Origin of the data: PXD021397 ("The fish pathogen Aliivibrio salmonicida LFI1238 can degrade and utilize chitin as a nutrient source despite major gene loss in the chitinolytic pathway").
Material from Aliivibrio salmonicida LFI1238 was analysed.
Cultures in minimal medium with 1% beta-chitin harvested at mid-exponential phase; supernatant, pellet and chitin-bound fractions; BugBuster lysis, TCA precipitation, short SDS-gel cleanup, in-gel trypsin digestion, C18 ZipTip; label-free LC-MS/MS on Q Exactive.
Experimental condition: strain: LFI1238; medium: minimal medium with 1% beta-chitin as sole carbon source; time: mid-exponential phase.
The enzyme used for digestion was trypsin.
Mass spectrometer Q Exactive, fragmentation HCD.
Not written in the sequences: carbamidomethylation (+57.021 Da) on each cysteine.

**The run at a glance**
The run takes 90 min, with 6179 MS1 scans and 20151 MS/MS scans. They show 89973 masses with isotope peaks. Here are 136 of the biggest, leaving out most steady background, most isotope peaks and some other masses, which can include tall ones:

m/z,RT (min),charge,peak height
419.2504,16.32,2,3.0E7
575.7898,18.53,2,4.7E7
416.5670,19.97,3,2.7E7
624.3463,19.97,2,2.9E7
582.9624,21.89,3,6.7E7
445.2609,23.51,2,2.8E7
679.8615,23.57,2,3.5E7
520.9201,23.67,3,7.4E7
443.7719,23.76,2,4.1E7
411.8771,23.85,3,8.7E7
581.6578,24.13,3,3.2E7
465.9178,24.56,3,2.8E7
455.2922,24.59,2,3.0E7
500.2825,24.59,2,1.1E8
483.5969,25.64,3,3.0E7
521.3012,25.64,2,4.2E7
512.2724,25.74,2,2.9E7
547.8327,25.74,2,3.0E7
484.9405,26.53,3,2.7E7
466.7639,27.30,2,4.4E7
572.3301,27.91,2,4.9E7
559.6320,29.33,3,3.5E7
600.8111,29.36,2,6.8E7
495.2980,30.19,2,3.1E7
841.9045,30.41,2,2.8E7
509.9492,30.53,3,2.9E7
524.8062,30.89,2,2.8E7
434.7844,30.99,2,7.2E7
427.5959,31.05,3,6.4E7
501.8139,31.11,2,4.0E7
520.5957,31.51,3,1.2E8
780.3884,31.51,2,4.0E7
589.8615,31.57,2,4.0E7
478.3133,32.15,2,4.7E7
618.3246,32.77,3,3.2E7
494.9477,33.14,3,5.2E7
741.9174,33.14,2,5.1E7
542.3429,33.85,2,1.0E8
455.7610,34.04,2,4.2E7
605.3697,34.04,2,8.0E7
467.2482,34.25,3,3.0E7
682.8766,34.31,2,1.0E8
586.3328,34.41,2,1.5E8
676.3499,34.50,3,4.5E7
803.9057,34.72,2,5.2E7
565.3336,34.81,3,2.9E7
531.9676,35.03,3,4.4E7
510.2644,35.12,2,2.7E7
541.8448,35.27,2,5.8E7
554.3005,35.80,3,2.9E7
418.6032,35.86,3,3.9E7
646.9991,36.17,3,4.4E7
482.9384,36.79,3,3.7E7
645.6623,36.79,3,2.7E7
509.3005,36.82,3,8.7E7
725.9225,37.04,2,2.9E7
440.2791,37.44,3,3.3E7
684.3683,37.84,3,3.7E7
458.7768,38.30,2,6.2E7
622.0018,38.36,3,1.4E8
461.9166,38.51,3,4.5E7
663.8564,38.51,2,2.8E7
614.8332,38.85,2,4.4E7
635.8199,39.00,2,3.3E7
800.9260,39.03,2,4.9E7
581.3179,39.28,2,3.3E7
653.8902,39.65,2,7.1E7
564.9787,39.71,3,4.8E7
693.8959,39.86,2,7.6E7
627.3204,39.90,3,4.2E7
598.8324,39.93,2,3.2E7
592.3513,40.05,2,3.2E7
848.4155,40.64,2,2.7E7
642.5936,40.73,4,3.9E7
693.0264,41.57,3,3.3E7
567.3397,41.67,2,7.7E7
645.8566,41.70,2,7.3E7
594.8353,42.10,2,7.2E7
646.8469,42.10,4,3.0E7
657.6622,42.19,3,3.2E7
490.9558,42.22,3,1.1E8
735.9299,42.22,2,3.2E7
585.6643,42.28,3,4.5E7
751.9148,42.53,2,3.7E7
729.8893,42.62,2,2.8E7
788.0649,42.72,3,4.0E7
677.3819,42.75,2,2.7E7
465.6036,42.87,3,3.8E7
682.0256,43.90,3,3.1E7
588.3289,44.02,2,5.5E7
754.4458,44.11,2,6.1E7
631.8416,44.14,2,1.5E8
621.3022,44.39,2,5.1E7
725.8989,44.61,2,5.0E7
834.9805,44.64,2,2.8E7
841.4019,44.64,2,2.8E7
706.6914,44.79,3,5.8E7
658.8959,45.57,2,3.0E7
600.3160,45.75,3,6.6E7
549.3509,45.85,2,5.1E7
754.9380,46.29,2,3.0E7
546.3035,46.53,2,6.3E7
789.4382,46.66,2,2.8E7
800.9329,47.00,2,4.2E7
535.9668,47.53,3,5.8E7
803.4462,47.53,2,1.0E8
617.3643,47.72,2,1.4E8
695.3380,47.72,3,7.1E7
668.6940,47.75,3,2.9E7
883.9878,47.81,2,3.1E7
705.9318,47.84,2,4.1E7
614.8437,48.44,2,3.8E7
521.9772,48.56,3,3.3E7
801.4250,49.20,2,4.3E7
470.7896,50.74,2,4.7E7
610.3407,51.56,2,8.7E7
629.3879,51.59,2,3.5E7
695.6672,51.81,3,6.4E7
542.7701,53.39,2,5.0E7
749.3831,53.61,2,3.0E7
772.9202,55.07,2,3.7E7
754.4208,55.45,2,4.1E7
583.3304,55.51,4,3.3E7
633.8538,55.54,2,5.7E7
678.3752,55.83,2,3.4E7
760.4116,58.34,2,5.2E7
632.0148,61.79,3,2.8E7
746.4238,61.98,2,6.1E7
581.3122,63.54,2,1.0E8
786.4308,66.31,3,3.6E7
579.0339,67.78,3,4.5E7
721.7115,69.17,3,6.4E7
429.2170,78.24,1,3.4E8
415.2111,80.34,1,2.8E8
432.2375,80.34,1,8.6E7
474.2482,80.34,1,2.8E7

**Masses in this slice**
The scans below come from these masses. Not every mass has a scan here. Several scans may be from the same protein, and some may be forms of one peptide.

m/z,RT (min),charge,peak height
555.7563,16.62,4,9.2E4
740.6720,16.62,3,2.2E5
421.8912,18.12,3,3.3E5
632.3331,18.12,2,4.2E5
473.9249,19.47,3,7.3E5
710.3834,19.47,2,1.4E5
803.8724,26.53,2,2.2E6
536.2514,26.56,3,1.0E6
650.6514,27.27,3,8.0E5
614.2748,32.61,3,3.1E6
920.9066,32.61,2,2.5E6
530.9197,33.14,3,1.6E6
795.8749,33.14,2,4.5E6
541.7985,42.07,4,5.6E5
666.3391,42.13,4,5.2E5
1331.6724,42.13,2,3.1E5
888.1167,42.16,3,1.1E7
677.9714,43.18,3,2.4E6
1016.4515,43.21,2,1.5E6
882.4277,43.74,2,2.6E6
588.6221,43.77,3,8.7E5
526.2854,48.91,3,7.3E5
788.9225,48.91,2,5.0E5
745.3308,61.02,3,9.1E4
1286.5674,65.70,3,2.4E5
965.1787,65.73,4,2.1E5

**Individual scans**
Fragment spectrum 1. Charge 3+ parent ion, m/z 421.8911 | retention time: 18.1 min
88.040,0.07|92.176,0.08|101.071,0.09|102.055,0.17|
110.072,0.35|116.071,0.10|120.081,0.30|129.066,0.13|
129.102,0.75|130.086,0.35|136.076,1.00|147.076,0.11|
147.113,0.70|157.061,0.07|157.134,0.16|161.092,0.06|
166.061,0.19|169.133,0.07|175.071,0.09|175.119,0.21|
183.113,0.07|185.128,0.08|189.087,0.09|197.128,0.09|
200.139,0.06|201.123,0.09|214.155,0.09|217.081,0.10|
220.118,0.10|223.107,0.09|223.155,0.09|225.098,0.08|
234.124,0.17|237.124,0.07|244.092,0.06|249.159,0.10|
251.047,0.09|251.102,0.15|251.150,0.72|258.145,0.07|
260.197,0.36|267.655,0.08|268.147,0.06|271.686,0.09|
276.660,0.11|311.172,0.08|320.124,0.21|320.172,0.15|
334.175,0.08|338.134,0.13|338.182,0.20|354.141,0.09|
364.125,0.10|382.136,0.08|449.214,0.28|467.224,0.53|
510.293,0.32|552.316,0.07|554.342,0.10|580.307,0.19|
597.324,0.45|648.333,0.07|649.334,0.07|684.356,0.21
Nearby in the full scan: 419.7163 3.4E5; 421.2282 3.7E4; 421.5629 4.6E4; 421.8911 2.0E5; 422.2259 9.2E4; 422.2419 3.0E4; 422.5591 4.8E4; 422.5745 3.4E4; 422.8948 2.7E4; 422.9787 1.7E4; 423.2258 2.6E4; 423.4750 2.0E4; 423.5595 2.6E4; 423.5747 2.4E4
Annotation: y1 +K 147.113; y2 +L 260.197; y4 +SY 510.293; y5 +S 597.324; y6 +S 684.356; b2 +LH 251.150; b3 +S 338.182; b4 +E 467.224; b5 +L 580.307; b6++ +S 334.175; y1-H2O 129.102; y1-NH3 130.086; b3-H2O 320.172; b4-H2O 449.214; b6-H2O 649.334; a2 223.155; a5 552.316; int. SS-CO 147.076; int. SS-H2O 157.061; int. SS 175.071; int. LS-H2O 183.113; int. SE-CO 189.087; int. LS 201.123; int. SE 217.081; int. SY-CO 223.107; int. HS 225.098; int. SY 251.102; int. SSY-H2O 320.124; int. SSY 338.134; int. HSE 354.141; Imm-E 102.055; Imm-H 110.072; Imm-Y 136.076
Rank 1: LHSELSSSYLK [0.99]
From: DNA-binding transcriptional regulator BolA (bolA, B6EIC2)

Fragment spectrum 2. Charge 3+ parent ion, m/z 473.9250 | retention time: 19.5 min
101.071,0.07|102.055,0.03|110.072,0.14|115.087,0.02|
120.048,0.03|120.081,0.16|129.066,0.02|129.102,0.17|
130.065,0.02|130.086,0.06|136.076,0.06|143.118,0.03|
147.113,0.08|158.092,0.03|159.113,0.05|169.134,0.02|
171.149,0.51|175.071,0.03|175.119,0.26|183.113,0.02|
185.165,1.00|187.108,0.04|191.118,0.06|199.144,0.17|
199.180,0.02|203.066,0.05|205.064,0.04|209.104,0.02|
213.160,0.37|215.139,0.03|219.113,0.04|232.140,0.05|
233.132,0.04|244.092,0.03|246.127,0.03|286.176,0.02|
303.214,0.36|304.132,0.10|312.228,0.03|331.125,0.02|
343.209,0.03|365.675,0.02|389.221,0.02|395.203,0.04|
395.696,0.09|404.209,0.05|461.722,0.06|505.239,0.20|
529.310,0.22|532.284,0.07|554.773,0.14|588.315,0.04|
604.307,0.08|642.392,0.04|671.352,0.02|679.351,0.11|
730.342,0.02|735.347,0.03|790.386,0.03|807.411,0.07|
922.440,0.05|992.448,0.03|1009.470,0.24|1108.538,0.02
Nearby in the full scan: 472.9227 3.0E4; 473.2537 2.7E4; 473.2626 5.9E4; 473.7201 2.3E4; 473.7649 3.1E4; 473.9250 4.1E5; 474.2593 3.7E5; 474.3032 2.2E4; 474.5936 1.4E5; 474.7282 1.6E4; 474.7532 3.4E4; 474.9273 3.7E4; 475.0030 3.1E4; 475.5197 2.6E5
Annotation: y1 +R 175.119; y2 +K 303.214; y4 +ND 532.284; y5 +F 679.351; y6 +Q 807.411; y6++ 404.209; y7 +D 922.440; y7++ 461.722; y8 +S 1009.470; y8++ 505.239; y9 +V 1108.538; y9++ 554.773; y10++ +V 604.307; b2 +VI 213.160; b3 +V 312.228; y1-NH3 158.092; y6-NH3 790.386; y6-H2O++ 395.203; y6-NH3++ 395.696; y8-NH3 992.448; a2 185.165; int. VS-CO 159.113; int. VV-CO 171.149; int. SD-CO 175.071; int. VS 187.108; int. VV 199.144; int. SD 203.066; int. DQ 244.092; int. VVS 286.176; int. SDQ 331.125; Imm-Q 101.071; Imm-F 120.081
Rank 1: VIVVSDQFNDKR [0.99]
From: DNA-binding transcriptional regulator BolA (bolA, B6EIC2)

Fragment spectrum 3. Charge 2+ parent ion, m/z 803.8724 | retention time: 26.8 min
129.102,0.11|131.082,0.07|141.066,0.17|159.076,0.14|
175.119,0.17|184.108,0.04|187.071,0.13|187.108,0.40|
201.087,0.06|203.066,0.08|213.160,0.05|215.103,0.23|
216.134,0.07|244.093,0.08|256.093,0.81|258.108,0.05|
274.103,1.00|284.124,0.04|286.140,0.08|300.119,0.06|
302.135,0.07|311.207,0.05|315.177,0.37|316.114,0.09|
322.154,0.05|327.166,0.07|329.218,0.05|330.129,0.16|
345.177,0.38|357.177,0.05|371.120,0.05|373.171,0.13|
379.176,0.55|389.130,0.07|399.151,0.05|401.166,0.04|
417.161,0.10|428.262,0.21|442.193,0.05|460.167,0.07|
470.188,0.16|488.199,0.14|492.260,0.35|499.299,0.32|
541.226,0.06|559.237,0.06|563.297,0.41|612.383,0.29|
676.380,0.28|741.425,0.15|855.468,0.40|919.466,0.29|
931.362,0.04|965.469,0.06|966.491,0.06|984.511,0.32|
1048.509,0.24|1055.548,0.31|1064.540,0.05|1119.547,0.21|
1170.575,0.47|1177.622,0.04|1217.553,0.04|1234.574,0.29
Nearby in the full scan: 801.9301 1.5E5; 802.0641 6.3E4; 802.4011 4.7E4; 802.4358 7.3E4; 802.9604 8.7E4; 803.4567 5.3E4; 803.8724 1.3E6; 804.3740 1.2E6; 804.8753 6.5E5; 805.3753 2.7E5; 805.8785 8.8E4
Annotation: y1 +R 175.119; y2 +M[Oxidation] 322.154; y3 +G 379.176; y4 +L 492.260; y5 +A 563.297; y6 +L 676.380; y8 +NE 919.466; y9 +E 1048.509; y10 +A 1119.547; y11 +D 1234.574; b2 +AS 159.076; b3 +D 274.103; b4 +V 373.171; b5 +D 488.199; b6 +A 559.237; b9 +ENE 931.362; y3-CH4SO 315.177; y4-CH4SO 428.262; y5-CH4SO 499.299; y6-CH4SO 612.383; y7-CH4SO 741.425; y8-CH4SO 855.468; y9-CH4SO 984.511; y10-CH4SO 1055.548; y11-CH4SO 1170.575; y11-NH3 1217.553; b2-H2O 141.066; b3-H2O 256.093; b5-H2O 470.188; b6-H2O 541.226; a2 131.082; a4 345.177; int. DA 187.071; int. DV-CO 187.108; int. AE 201.087; int. SD 203.066; int. DV 215.103; int. EN 244.093; int. SDV-H2O 284.124; int. VDA 286.140; int. SDV 302.135; int. DAE 316.114; int. DVD 330.129; int. NEL 357.177; int. DVDA 401.166; int. SDVD 417.161
Rank 1: ASDVDAENELALGM[Oxidation]R [0.99]
From: Major outer membrane protein OmpU (ompU, B6END2)

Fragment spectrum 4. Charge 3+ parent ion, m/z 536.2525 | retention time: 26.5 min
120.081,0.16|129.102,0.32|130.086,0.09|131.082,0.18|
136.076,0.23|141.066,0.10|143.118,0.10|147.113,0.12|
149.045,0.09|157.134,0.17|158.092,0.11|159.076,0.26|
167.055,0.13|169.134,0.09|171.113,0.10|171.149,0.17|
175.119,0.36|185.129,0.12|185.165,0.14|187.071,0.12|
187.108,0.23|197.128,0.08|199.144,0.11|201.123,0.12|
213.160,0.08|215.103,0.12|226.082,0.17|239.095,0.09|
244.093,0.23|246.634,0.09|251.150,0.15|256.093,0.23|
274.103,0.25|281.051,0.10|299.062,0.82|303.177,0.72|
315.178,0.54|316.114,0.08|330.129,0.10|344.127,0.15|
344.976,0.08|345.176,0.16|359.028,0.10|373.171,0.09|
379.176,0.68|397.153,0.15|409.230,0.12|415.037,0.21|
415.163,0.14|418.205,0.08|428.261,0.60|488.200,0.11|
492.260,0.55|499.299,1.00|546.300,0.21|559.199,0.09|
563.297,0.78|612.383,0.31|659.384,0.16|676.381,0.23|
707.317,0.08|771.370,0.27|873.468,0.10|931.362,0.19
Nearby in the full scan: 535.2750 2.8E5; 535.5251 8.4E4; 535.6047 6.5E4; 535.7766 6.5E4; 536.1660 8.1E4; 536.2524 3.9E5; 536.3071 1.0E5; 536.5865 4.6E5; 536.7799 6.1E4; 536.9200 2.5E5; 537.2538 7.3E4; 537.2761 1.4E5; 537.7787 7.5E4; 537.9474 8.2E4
Same neutral mass as scan 3, in a different charge state and at about the same time. The peaks in common include scan 3's b4, b5, b9, y1, y3, y4, y5 and y6.
Annotation: y1 +R 175.119; y3 +GM[Oxidation] 379.176; y4 +L 492.260; y4++ 246.634; y5 +A 563.297; y6 +L 676.381; b2 +AS 159.076; b3 +D 274.103; b4 +V 373.171; b5 +D 488.200; b9 931.362; y1-NH3 158.092; y3-CH4SO 315.178; y4-CH4SO 428.261; y5-CH4SO 499.299; y6-CH4SO 612.383; b2-H2O 141.066; b3-H2O 256.093; a2 131.082; a4 345.176; int. DAE 316.114; int. DVD 330.129
Rank 1: ASDVDAENELALGM[Oxidation]R [0.99]
From: Major outer membrane protein OmpU (ompU, B6END2)

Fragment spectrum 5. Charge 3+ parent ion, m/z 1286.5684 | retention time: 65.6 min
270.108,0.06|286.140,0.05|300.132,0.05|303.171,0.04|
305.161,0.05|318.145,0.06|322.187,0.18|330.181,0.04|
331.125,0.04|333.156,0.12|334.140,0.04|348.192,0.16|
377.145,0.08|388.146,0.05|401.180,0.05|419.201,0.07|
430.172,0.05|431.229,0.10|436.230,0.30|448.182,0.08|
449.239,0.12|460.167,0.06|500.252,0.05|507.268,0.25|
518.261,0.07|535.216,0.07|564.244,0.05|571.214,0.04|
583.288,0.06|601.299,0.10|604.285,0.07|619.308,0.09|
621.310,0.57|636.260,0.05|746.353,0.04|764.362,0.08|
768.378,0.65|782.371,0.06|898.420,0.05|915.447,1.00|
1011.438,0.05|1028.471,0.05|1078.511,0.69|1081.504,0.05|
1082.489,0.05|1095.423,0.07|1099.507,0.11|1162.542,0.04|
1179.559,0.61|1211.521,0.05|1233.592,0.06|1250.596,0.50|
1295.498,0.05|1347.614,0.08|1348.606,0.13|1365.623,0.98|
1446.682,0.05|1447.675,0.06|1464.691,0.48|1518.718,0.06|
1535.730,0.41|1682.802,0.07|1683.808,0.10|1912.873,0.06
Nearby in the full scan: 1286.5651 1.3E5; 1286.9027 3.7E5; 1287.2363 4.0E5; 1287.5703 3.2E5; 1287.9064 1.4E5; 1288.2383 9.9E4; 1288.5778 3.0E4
Annotation: y2 +FR 322.187; y3 +N 436.230; y4 +A 507.268; y5 +N 621.310; y6 +F 768.378; y7 +F 915.447; y8 +Y 1078.511; y9 +T 1179.559; y10 +A 1250.596; y11 +D 1365.623; y12 +V 1464.691; y13 +A 1535.730; y14 +F 1682.802; b3 +TVF 348.192; b4 +T 449.239; b9 1028.471; b10 +A 1099.507; y2-NH3 305.161; y3-NH3 419.201; y5-NH3 604.285; y7-NH3 898.420; y9-NH3 1162.542; y11-H2O 1347.614; y11-NH3 1348.606; y12-H2O 1446.682; y12-NH3 1447.675; b3-H2O 330.181; b4-H2O 431.229; b5-H2O 518.261; b6-H2O 619.308; b7-H2O 782.371; b9-NH3 1011.438; b10-H2O 1081.504; b10-NH3 1082.489; b11-NH3 1211.521; int. AVD 286.140; int. NNA 300.132; int. TND 331.125; int. NFA 333.156; int. DNF 377.145; int. SADN 388.146; int. ADNF 448.182; int. ETND 460.167; y14 iso1 1683.808
Rank 1: TVFTSTYNNAETNDETSADNFAVDATYFFNANFR [0.99]
From: Major outer membrane protein OmpU (ompU, B6END2)

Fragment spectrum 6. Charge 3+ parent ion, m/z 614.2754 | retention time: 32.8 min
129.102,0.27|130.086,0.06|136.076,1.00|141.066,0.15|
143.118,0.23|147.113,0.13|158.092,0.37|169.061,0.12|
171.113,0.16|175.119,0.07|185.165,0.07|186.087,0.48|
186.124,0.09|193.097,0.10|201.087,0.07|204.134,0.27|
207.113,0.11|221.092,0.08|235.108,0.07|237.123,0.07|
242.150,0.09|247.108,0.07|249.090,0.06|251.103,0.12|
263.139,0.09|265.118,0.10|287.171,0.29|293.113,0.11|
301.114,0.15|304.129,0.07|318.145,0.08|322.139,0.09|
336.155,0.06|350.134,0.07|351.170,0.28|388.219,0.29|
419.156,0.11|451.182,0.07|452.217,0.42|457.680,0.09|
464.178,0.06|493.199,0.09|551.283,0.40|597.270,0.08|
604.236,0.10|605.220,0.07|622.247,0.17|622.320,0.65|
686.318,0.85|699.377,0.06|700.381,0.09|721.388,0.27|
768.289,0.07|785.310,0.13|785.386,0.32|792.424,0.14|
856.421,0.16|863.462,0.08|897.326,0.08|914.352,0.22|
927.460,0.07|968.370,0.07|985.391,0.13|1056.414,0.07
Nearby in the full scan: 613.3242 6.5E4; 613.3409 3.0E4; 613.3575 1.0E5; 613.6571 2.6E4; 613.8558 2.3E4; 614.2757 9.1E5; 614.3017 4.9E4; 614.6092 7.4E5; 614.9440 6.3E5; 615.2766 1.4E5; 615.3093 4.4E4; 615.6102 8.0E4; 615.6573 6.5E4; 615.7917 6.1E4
Annotation: y1 +K 147.113; y2 +G 204.134; y3 +M[Oxidation] 351.170; y4 +T 452.217; y6 +AY 686.318; y7 +V 785.386; y8 +A 856.421; y9 +A 927.460; b2 +NA 186.087; b3 +D 301.114; b4 +Y 464.178; b6 +TG 622.247; b7 +Y 785.310; b8 +E 914.352; b9 +A 985.391; y1-H2O 129.102; y1-NH3 130.086; y2-H2O 186.124; y3-CH4SO 287.171; y4-CH4SO 388.219; y5-CH4SO 551.283; y5-H2O 597.270; y6-CH4SO 622.320; y7-CH4SO 721.388; y8-CH4SO 792.424; y9-CH4SO 863.462; b2-NH3 169.061; b6-H2O 604.236; b6-NH3 605.220; b7-NH3 768.289; b8-NH3 897.326; b9-NH3 968.370; a2 158.092; int. AV-CO 143.118; int. AV 171.113; int. GY-CO 193.097; int. EA 201.087; int. AY-CO 207.113; int. GY 221.092; int. AY 235.108; int. YT-CO 237.123; int. AAV 242.150; int. YT-H2O 247.108; int. TM[Oxidation] 249.090; int. YT 265.118; int. YE 293.113; int. YTG-H2O 304.129; int. AYT-H2O 318.145; int. YTG 322.139; int. AYT 336.155; int. ADY 350.134; int. ADYT 451.182; Imm-Y 136.076
Rank 1: NADYTGYEAAVAYTM[Oxidation]GK [0.99]
From: Major outer membrane protein OmpU (ompU, B6END2)

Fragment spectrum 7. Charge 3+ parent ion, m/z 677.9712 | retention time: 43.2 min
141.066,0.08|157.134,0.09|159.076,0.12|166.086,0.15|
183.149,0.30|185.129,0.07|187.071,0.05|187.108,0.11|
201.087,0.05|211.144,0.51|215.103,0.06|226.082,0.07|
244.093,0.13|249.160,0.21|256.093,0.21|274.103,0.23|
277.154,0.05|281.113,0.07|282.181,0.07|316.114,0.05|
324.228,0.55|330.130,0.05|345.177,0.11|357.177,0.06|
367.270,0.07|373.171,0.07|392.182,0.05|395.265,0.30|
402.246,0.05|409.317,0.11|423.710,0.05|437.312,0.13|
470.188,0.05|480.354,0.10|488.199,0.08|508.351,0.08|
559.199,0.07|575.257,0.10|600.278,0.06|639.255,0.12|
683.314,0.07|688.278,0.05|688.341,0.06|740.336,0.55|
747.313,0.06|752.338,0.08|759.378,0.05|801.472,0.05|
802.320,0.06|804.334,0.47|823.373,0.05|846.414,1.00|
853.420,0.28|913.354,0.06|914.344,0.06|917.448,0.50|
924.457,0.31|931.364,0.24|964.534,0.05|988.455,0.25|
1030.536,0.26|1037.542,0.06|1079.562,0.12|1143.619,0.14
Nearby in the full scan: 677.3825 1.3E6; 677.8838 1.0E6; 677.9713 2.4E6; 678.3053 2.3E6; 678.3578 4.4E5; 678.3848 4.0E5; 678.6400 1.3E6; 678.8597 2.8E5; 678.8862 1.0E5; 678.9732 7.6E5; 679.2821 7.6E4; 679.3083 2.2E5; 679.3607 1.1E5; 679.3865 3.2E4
Compared with scan 4, this peptide measures about 425.16 Da heavier. Recurring here: scan 4's b2, b3, b4, b5 and b9. Shifted by that mass: that scan's y1 to 600.278 (y4 here), y3 to 804.334 (y6 here), y5 to 988.455 (y8 here).
Annotation: y1 +F 166.086; y2 +D 281.113; y4 +RY 600.278; y5 +M[Oxidation] 747.313; y6 +G 804.334; y8 +AL 988.455; b2 +AS 159.076; b3 +D 274.103; b4 +V 373.171; b5 +D 488.199; b7 +AE 688.278; b8 +N 802.320; b9 +E 931.364; y5-CH4SO 683.314; y6-CH4SO 740.336; y7-CH4SO 853.420; y8-CH4SO 924.457; y9-CH4SO 1037.542; b2-H2O 141.066; b3-H2O 256.093; b5-H2O 470.188; b9-H2O 913.354; b9-NH3 914.344; a4 345.177; int. DAE 316.114; int. DVD 330.130; int. NEL 357.177
Rank 1: ASDVDAENELALGM[Oxidation]RYDF [0.99]
From: Major outer membrane protein OmpU (ompU, B6END2)
Probably mixed in: LPLLAPMSEVAGR, charge 2, m/z 677.38; its peaks: b2 211.144; b3 324.228; y4 402.246; b4 437.312; b5 508.351; y8 846.414; y9 917.448; y10 1030.536; y11 1143.619

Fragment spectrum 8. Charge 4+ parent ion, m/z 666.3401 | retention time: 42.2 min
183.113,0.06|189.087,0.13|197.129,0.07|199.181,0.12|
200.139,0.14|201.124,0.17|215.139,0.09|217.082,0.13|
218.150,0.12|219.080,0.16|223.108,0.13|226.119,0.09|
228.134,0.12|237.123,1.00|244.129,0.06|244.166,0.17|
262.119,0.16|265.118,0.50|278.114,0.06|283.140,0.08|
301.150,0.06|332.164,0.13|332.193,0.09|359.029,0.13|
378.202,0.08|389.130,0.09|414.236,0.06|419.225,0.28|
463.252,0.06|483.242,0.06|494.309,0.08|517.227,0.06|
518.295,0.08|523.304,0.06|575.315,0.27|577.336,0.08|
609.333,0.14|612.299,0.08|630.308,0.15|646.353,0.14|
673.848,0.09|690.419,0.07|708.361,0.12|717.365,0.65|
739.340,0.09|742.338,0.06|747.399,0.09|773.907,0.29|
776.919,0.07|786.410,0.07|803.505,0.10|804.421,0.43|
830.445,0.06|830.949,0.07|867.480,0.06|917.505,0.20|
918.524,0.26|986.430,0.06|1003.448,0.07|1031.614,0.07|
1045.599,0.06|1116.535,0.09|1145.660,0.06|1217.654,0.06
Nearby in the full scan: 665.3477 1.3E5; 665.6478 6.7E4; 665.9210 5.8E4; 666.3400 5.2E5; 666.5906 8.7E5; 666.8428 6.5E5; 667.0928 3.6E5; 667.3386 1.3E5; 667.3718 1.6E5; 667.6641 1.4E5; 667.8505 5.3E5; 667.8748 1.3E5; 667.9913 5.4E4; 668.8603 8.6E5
Annotation: y2 +AK 218.150; y3 +N 332.193; y4 +S 419.225; y5 +V 518.295; y6 +G 575.315; y7 +A 646.353; y8 +T 747.399; y9 +G 804.421; y10 +L 917.505; y11 +K 1045.599; y11++ 523.304; y13 +GD 1217.654; y13++ 609.333; y14++ +E 673.848; y15++ +S 717.365; y16++ +I 773.907; y17++ +L 830.445; b2 +TY 265.118; b3 +I 378.202; b6 +SYN 742.338; b8 +FN 1003.448; b9 +L 1116.535; y2-H2O 200.139; y2-NH3 201.124; y9-H2O 786.410; y15-H2O++ 708.361; b8-NH3 986.430; a2 237.123; int. SE-CO 189.087; int. SE 217.082; int. NL 228.134; int. DK 244.129; int. NF 262.119; int. YN 278.114; int. GDK 301.150; int. SEGD 389.130; int. GDKL 414.236; y17++ iso1 830.949
Rank 1: TYISYNFNLISEGDKLGTAGVSNAK [0.99]
From: Major outer membrane protein OmpU (ompU, B6END2)

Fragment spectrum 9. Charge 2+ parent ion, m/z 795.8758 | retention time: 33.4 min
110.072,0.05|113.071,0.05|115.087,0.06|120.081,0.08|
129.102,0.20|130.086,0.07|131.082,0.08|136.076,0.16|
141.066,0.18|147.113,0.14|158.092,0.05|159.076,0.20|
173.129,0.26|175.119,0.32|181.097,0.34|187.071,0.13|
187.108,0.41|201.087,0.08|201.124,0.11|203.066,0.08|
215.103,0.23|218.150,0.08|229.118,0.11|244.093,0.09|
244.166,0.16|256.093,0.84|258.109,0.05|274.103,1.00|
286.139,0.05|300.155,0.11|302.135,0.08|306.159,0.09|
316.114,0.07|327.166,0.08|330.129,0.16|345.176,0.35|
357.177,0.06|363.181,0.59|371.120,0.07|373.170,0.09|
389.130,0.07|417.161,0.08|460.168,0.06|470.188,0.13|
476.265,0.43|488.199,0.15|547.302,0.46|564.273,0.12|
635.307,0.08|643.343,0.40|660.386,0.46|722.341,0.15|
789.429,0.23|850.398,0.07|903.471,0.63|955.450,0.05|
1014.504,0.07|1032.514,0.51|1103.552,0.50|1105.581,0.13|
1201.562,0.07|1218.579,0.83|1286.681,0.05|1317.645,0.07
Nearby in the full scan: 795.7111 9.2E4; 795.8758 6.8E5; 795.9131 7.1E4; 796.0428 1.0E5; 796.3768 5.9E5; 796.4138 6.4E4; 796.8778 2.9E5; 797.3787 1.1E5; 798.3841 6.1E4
Compared with scan 3, the neutral mass is about 15.99 Da lighter. Recurring here: that scan's b2, b3, b4, b5 and y1. Shifted by that mass: that scan's y2 to 306.159, y3 to 363.181, y4 to 476.265, y5 to 547.302, y6 to 660.386.
Annotation: y1 +R 175.119; y2 +M 306.159; y3 +G 363.181; y4 +L 476.265; y5 +A 547.302; y6 +L 660.386; y7 +E 789.429; y8 +N 903.471; y9 +E 1032.514; y10 +A 1103.552; y11 +D 1218.579; y12 +V 1317.645; b2 +AS 159.076; b3 +D 274.103; b4 +V 373.170; b5 +D 488.199; y1-NH3 158.092; y9-H2O 1014.504; y11-NH3 1201.562; b2-H2O 141.066; b3-H2O 256.093; b5-H2O 470.188; a2 131.082; a4 345.176; int. DA 187.071; int. DV-CO 187.108; int. AE 201.087; int. SD 203.066; int. DV 215.103; int. EN 244.093; int. VDA 286.139; int. SDV 302.135; int. DAE 316.114; int. DVD 330.129; int. NEL 357.177; int. SDVD 417.161
Rank 1: ASDVDAENELALGMR [0.99]
From: Major outer membrane protein OmpU (ompU, B6END2)

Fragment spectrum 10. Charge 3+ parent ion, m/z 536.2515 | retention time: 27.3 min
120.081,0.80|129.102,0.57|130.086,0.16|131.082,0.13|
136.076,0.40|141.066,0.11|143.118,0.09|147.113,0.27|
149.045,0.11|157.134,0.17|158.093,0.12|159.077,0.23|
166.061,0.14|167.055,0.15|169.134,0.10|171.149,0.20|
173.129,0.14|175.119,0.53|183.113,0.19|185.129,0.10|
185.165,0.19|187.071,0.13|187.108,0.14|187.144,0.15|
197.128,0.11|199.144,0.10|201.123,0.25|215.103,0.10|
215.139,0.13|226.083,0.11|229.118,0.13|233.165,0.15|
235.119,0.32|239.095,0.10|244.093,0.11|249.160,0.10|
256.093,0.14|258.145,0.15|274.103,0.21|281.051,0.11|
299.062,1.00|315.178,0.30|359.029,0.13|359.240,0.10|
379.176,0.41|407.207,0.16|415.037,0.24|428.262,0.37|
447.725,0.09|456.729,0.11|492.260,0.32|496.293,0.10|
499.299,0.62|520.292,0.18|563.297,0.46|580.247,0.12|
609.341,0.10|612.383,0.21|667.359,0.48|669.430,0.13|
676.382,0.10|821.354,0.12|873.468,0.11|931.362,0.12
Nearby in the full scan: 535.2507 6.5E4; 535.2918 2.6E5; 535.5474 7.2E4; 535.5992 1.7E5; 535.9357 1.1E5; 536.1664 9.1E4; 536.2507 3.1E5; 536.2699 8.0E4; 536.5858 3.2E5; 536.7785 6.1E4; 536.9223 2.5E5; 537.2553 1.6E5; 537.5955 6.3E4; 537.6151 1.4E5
Same neutral mass as scan 3, at another charge. The peaks in common include that scan's b2, b3, b9, y1, y3, y4, y5 and y6.
Annotation: y1 +R 175.119; y3 +GM[Oxidation] 379.176; y4 +L 492.260; y5 +A 563.297; y6 +L 676.382; b2 +AS 159.077; b3 +D 274.103; b9 931.362; y1-NH3 158.093; y3-CH4SO 315.178; y4-CH4SO 428.262; y5-CH4SO 499.299; y6-CH4SO 612.383; b2-H2O 141.066; b3-H2O 256.093; a2 131.082
Rank 1: ASDVDAENELALGM[Oxidation]R [0.99]
From: Major outer membrane protein OmpU (ompU, B6END2)

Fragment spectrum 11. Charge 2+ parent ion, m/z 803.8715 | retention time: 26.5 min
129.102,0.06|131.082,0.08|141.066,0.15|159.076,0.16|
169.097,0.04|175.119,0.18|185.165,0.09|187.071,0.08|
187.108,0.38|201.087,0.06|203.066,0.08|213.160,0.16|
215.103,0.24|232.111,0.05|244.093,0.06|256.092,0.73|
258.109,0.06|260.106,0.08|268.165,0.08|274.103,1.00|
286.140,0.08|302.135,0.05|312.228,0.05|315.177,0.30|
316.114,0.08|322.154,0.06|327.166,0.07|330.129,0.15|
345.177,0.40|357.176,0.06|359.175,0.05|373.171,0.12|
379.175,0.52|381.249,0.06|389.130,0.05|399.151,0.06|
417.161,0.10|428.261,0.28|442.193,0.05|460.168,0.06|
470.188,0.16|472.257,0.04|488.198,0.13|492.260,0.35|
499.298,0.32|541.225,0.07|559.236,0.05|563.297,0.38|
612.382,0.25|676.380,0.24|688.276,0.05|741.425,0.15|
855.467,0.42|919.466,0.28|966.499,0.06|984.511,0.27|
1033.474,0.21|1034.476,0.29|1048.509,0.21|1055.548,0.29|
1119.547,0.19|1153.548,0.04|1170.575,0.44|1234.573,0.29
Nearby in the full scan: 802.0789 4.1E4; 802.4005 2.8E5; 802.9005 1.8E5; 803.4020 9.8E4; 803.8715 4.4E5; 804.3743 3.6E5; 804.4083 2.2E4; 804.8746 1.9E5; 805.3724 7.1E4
Same precursor as scan 3 and at about the same time. Recurring here: that scan's y3, y4, y5, y6, y8, y9, y10 and y11.
Annotation: y1 +R 175.119; y2 +M[Oxidation] 322.154; y3 +G 379.175; y4 +L 492.260; y5 +A 563.297; y6 +L 676.380; y8 +NE 919.466; y9 +E 1048.509; y10 +A 1119.547; y11 +D 1234.573; b2 +AS 159.076; b3 +D 274.103; b4 +V 373.171; b5 +D 488.198; b6 +A 559.236; b7 +E 688.276; y3-CH4SO 315.177; y4-CH4SO 428.261; y5-CH4SO 499.298; y6-CH4SO 612.382; y7-CH4SO 741.425; y8-CH4SO 855.467; y9-CH4SO 984.511; y10-CH4SO 1055.548; y11-CH4SO 1170.575; b2-H2O 141.066; b3-H2O 256.092; b5-H2O 470.188; b6-H2O 541.225; a2 131.082; a4 345.177; int. DA 187.071; int. DV-CO 187.108; int. AE 201.087; int. SD 203.066; int. DV 215.103; int. EN 244.093; int. VDA 286.140; int. SDV 302.135; int. DAE 316.114; int. DVD 330.129; int. NEL 357.176; int. SDVD 417.161
Rank 1: ASDVDAENELALGM[Oxidation]R [0.99]
From: Major outer membrane protein OmpU (ompU, B6END2)

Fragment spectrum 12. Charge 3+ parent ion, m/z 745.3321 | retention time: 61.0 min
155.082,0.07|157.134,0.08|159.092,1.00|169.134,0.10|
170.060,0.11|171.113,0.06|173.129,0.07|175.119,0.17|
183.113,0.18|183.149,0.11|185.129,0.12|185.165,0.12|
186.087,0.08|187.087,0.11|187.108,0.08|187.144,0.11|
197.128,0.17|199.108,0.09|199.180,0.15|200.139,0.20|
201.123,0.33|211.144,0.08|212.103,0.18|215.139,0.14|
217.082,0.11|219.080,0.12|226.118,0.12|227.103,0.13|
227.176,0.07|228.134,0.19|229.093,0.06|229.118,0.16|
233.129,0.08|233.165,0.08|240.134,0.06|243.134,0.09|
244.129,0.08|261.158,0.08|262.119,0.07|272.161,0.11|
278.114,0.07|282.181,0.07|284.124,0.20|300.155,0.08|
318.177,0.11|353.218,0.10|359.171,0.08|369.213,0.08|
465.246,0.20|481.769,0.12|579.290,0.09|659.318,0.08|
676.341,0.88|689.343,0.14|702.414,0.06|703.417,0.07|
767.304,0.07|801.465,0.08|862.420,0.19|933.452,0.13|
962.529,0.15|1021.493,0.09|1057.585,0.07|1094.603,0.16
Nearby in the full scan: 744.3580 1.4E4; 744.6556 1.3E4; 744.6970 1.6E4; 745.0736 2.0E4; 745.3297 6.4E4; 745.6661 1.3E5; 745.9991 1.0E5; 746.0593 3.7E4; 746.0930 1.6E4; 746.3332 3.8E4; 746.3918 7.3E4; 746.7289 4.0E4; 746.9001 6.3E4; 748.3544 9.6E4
Annotation: y2 +NK 261.158; y3 +G 318.177; y4 +F 465.246; y4++ 233.129; y5 +N 579.290; y6 +P 676.341; y7 +W 862.420; y8 +A 933.452; b2 +DL 229.118; b6 767.304; y2-NH3 244.129; y6-NH3 659.318; a2 201.123; int. PNF 359.171; Imm-W 159.092
Rank 1: DLM[Oxidation]NNYFNWSAWPNFGNK [0.99]
From: 3',5'-cyclic-nucleotide phosphodiesterase (VSAL_I1607, B6ELX2)

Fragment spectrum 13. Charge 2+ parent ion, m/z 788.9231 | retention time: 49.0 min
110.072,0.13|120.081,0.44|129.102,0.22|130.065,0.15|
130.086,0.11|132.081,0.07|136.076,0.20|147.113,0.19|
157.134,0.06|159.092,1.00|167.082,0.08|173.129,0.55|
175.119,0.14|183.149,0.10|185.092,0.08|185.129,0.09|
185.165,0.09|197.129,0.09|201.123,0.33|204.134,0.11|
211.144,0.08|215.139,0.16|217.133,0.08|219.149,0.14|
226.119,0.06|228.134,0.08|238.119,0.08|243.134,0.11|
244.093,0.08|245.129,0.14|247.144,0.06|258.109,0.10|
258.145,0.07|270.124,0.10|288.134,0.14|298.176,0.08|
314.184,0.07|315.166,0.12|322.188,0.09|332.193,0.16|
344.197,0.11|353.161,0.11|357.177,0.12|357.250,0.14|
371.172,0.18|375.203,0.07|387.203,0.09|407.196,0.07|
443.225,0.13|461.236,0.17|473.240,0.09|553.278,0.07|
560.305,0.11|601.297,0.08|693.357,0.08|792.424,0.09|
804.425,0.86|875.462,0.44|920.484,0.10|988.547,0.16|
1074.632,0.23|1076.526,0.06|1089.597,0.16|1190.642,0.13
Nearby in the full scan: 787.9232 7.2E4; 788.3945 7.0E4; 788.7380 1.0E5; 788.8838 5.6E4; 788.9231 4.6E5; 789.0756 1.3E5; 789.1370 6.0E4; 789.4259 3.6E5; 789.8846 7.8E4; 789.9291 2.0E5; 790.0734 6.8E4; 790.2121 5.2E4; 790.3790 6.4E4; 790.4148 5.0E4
Annotation: y1 +K 147.113; y2 +G 204.134; y3 +Q 332.193; y4 +E 461.236; y5 +V 560.305; y7 +PF 804.425; y8 +A 875.462; y9 +L 988.547; y10 +T 1089.597; y11 +T 1190.642; b2 +TV 201.123; b3 +W 387.203; y1-H2O 129.102; y1-NH3 130.086; y3-H2O 314.184; y3-NH3 315.166; y4-H2O 443.225; a2 173.129; int. TL-H2O 197.129; int. TL 215.139; int. PF-CO 217.133; int. FV-CO 219.149; int. PF 245.129; int. FV 247.144; int. EQ 258.109; int. WT-H2O 270.124; int. WT 288.134; int. PFV 344.197; int. VEQ 357.177; int. PFVE 473.240; int. PFVEQ 601.297; Imm-F 120.081; Imm-W 159.092
Rank 1: TVWTTLAPFVEQGK [0.99]
From: 3',5'-cyclic-nucleotide phosphodiesterase (VSAL_I1607, B6ELX2)
Probably mixed in: IAHLEEVQPSALAELNEIMEK, charge 3, m/z 788.74; its peaks: b2 185.129; b3 322.188; y3 407.196; b6 693.357; b7 792.424; b8 920.484; y9 1076.526

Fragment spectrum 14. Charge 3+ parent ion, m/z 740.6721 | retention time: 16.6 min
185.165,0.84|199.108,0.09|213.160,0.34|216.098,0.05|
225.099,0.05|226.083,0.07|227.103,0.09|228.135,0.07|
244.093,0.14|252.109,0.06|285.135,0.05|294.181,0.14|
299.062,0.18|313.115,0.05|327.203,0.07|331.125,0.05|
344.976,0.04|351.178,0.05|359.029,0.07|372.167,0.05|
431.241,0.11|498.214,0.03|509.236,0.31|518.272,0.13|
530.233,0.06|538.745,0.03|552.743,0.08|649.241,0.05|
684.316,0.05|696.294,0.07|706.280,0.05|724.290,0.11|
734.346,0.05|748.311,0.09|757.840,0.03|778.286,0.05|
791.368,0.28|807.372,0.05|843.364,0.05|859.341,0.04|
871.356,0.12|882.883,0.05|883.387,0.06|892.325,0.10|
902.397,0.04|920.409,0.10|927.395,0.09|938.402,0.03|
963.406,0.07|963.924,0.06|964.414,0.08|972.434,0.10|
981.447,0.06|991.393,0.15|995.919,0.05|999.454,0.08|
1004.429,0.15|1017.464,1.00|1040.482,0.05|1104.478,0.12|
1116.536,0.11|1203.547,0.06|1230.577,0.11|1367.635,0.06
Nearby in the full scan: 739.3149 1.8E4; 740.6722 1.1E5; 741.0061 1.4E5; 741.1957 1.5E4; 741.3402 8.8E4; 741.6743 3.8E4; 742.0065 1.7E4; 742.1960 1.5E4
Annotation: y2 +FK 294.181; y3 +H 431.241; y4 +S 518.272; y6 +SE 734.346; y7 +G 791.368; y8 +E 920.409; y9 +P 1017.464; y9++ 509.236; y10 +V 1116.536; y11 +N 1230.577; y12 +H 1367.635; y12++ 684.316; y13++ +M[Oxidation] 757.840; y15++ +SY 882.883; y17++ +NE 1004.429; b2 +VL 213.160; b3 +N 327.203; b9 1104.478; b9++ 552.743; b10 +V 1203.547; b17++ 963.924; y8-H2O 902.397; y9-H2O 999.454; y16-H2O++ 938.402; y17-NH3++ 995.919; b8-H2O 972.434; b9-CH4SO 1040.482; b15-NH3++ 843.364; a2 185.165; int. PE-CO 199.108; int. NE-CO 216.098; int. SH 225.099; int. NE-H2O 226.083; int. PE 227.103; int. LN 228.135; int. NE 244.093; int. HN 252.109; int. HF 285.135; int. NES-H2O 313.115; int. NES 331.125; int. HNV 351.178; int. SHF 372.167; int. M[Oxidation]HNV 498.214; y15++ iso1 883.387
Rank 1: VLNESYM[Oxidation]HNVPEGSESHFK [0.99]
From: DNA-binding transcriptional regulator BolA (bolA, B6EIC2)

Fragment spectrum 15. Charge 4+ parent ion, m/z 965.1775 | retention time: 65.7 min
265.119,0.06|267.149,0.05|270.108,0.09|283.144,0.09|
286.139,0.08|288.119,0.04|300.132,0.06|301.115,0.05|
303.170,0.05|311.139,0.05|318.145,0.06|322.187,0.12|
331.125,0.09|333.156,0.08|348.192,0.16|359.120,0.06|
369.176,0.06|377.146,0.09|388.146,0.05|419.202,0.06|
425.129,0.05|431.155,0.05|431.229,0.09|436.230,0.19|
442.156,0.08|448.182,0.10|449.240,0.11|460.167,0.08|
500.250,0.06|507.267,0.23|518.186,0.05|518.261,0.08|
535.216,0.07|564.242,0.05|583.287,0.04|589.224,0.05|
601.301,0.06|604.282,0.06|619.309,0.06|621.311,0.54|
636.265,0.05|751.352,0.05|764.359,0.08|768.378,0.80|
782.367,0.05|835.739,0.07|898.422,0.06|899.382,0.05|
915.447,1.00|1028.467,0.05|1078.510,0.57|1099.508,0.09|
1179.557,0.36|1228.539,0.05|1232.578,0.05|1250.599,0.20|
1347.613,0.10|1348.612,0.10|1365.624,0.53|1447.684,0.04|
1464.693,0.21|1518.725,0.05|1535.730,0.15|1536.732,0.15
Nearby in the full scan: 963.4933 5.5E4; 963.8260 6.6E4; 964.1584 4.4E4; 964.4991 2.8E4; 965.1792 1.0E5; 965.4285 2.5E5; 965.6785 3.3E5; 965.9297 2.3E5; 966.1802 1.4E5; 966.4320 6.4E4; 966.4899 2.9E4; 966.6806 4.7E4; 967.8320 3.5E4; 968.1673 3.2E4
Same neutral mass as scan 5, in a different charge state and at about the same time. Recurring here: scan 5's y6, y7, y8, y9, y10, y11, y12 and y13.
Annotation: y2 +FR 322.187; y3 +N 436.230; y4 +A 507.267; y5 +N 621.311; y6 +F 768.378; y7 +F 915.447; y8 +Y 1078.510; y9 +T 1179.557; y10 +A 1250.599; y11 +D 1365.624; y12 +V 1464.693; y13 +A 1535.730; b3 +TVF 348.192; b4 +T 449.240; b9 1028.467; b10 +A 1099.508; b11 +E 1228.539; y3-NH3 419.202; y5-NH3 604.282; y6-NH3 751.352; y7-NH3 898.422; y10-H2O 1232.578; y11-H2O 1347.613; b4-H2O 431.229; b5-H2O 518.261; b6-H2O 619.309; b7-H2O 782.367; int. TY 265.119; int. DAT-H2O 270.108; int. YF-CO 283.144; int. AVD 286.139; int. DAT 288.119; int. NNA 300.132; int. ADN 301.115; int. YF 311.139; int. TND 331.125; int. NFA 333.156; int. NDE 359.120; int. DNF 377.146; int. SADN 388.146; int. ADNF 448.182; int. ETND 460.167; y11-H2O iso1 1348.612; y13 iso1 1536.732
Rank 1: TVFTSTYNNAETNDETSADNFAVDATYFFNANFR [0.99]
From: Major outer membrane protein OmpU (ompU, B6END2)

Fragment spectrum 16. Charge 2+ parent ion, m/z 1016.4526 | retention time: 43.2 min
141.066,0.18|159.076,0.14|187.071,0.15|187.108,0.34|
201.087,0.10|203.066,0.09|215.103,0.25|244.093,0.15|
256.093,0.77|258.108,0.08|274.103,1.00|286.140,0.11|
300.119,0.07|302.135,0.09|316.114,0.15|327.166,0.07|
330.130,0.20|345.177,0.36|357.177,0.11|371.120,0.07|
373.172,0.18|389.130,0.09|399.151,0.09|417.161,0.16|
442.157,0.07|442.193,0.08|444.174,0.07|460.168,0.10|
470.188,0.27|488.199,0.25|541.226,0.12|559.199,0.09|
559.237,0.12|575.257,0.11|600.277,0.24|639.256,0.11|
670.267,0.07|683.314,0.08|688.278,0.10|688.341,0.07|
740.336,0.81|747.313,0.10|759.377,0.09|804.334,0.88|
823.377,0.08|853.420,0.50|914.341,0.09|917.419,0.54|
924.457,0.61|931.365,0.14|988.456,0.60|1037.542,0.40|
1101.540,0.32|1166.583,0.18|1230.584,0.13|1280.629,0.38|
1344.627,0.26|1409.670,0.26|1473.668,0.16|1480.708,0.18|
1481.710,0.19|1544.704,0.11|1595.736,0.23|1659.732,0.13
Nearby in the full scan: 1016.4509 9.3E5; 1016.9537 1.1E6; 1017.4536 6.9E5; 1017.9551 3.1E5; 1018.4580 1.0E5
Same neutral mass as scan 7, in a different charge state and at about the same time. The peaks in common include scan 7's b4, b5, b7, b9, y4, y5, y6 and y8.
Annotation: y3 +YDF 444.174; y4 +R 600.277; y5 +M[Oxidation] 747.313; y6 +G 804.334; y7 +L 917.419; y8 +A 988.456; y9 +L 1101.540; y10 +E 1230.584; y11 +N 1344.627; y12 +E 1473.668; y13 +A 1544.704; y14 +D 1659.732; b2 +AS 159.076; b3 +D 274.103; b4 +V 373.172; b5 +D 488.199; b6 +A 559.237; b7 +E 688.278; b9 +NE 931.365; y5-CH4SO 683.314; y6-CH4SO 740.336; y7-CH4SO 853.420; y8-CH4SO 924.457; y9-CH4SO 1037.542; y10-CH4SO 1166.583; y11-CH4SO 1280.629; y12-CH4SO 1409.670; y13-CH4SO 1480.708; y14-CH4SO 1595.736; b2-H2O 141.066; b3-H2O 256.093; b5-H2O 470.188; b6-H2O 541.226; b7-H2O 670.267; b9-NH3 914.341; a4 345.177; int. DA 187.071; int. DV-CO 187.108; int. AE 201.087; int. SD 203.066; int. DV 215.103; int. EN 244.093; int. VDA 286.140; int. SDV 302.135; int. DAE 316.114; int. DVD 330.130; int. NEL 357.177; int. SDVD 417.161; y13-CH4SO iso1 1481.710
Rank 1: ASDVDAENELALGM[Oxidation]RYDF [0.99]
From: Major outer membrane protein OmpU (ompU, B6END2)

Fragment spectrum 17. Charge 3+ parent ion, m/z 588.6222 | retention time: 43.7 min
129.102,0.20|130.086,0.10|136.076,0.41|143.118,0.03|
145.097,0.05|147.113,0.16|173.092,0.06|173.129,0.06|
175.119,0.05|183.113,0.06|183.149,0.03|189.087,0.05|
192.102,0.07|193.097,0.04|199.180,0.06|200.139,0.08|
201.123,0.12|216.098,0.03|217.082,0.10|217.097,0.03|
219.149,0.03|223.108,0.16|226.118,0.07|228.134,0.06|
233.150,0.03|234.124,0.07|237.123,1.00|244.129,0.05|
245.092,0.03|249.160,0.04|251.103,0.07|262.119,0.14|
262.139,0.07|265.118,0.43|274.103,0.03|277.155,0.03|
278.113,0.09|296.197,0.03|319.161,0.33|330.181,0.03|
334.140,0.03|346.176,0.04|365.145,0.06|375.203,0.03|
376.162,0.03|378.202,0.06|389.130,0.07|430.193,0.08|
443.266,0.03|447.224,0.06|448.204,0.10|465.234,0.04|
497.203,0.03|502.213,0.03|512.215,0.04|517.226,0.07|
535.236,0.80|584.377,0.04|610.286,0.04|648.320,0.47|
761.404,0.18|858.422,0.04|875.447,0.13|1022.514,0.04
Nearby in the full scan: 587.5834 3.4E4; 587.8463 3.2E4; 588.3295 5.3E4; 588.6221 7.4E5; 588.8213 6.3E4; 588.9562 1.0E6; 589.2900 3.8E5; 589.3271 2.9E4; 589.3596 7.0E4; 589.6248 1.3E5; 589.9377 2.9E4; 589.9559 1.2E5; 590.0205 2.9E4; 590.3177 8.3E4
Relative to scan 8, this peptide measures about 898.49 Da lighter. The peaks in common include that scan's b2 and b3. Moved by the same mass: scan 8's y11 to 147.113 (y1 here), y13 to 319.161 (y3 here).
Annotation: y1 +K 147.113; y2 +D 262.139; y3 +G 319.161; y4 +E 448.204; y5 +S 535.236; y6 +I 648.320; y7 +L 761.404; y8 +N 875.447; y9 +F 1022.514; b2 +TY 265.118; b3 +I 378.202; b4 +S 465.234; y1-H2O 129.102; y1-NH3 130.086; y2-H2O 244.129; y4-H2O 430.193; y5-H2O 517.226; y8-NH3 858.422; b4-H2O 447.224; b5-H2O 610.286; a2 237.123; int. IS-CO 173.129; int. IS-H2O 183.113; int. SE-CO 189.087; int. NL-CO 200.139; int. IS 201.123; int. SE 217.082; int. SY-CO 223.108; int. NL 228.134; int. NF-CO 234.124; int. YI-CO 249.160; int. SY 251.103; int. NF 262.119; int. SEG 274.103; int. YI 277.155; int. YN 278.113; int. SYN 365.145; int. FNL 375.203; int. NFN 376.162; int. SEGD 389.130; int. SYNF 512.215; Imm-Y 136.076
Rank 1: TYISYNFNLISEGDK [0.99]
From: Major outer membrane protein OmpU (ompU, B6END2)

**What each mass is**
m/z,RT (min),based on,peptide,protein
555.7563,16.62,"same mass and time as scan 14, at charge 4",VLNESYM[Oxidation]HNVPEGSESHFK,bolA
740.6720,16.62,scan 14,VLNESYM[Oxidation]HNVPEGSESHFK,bolA
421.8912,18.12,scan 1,LHSELSSSYLK,bolA
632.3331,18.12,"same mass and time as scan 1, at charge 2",LHSELSSSYLK,bolA
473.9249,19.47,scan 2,VIVVSDQFNDKR,bolA
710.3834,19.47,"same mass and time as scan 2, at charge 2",VIVVSDQFNDKR,bolA
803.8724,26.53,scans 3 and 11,ASDVDAENELALGM[Oxidation]R,ompU
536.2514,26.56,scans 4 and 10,ASDVDAENELALGM[Oxidation]R,ompU
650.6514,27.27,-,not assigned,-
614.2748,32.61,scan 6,NADYTGYEAAVAYTM[Oxidation]GK,ompU
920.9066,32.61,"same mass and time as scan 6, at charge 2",NADYTGYEAAVAYTM[Oxidation]GK,ompU
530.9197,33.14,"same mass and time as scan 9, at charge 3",ASDVDAENELALGMR,ompU
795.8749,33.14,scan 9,ASDVDAENELALGMR,ompU
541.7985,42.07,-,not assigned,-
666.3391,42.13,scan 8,TYISYNFNLISEGDKLGTAGVSNAK,ompU
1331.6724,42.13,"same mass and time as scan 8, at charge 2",TYISYNFNLISEGDKLGTAGVSNAK,ompU
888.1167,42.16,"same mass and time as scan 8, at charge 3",TYISYNFNLISEGDKLGTAGVSNAK,ompU
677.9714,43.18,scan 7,ASDVDAENELALGM[Oxidation]RYDF,ompU
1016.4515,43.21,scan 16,ASDVDAENELALGM[Oxidation]RYDF,ompU
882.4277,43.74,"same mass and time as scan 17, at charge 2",TYISYNFNLISEGDK,ompU
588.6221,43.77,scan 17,TYISYNFNLISEGDK,ompU
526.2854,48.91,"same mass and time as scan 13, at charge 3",TVWTTLAPFVEQGK,"3',5'-cyclic-nucleotide phosphodiesterase (B6ELX2)"
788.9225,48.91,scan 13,TVWTTLAPFVEQGK,"3',5'-cyclic-nucleotide phosphodiesterase (B6ELX2)"
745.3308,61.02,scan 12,DLM[Oxidation]NNYFNWSAWPNFGNK,"3',5'-cyclic-nucleotide phosphodiesterase (B6ELX2)"
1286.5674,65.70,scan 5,TVFTSTYNNAETNDETSADNFAVDATYFFNANFR,ompU
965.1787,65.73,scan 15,TVFTSTYNNAETNDETSADNFAVDATYFFNANFR,ompU

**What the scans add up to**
- Scans 1, 2 and 14: 3 peptides of DNA-binding transcriptional regulator BolA (bolA, B6EIC2). These scans cover residues 10-51 of its 104 residues.
- Scans 3, 4, 5, 6, 7, 8, 9, 10, 11, 15, 16 and 17: 6 peptides of Major outer membrane protein OmpU (ompU, B6END2). These scans cover residues 240-333 of its 333 residues.
- Scans 12 and 13: 2 peptides of 3',5'-cyclic-nucleotide phosphodiesterase (VSAL_I1607, B6ELX2). These scans cover residues 134-151 and 224-237 of its 330 residues.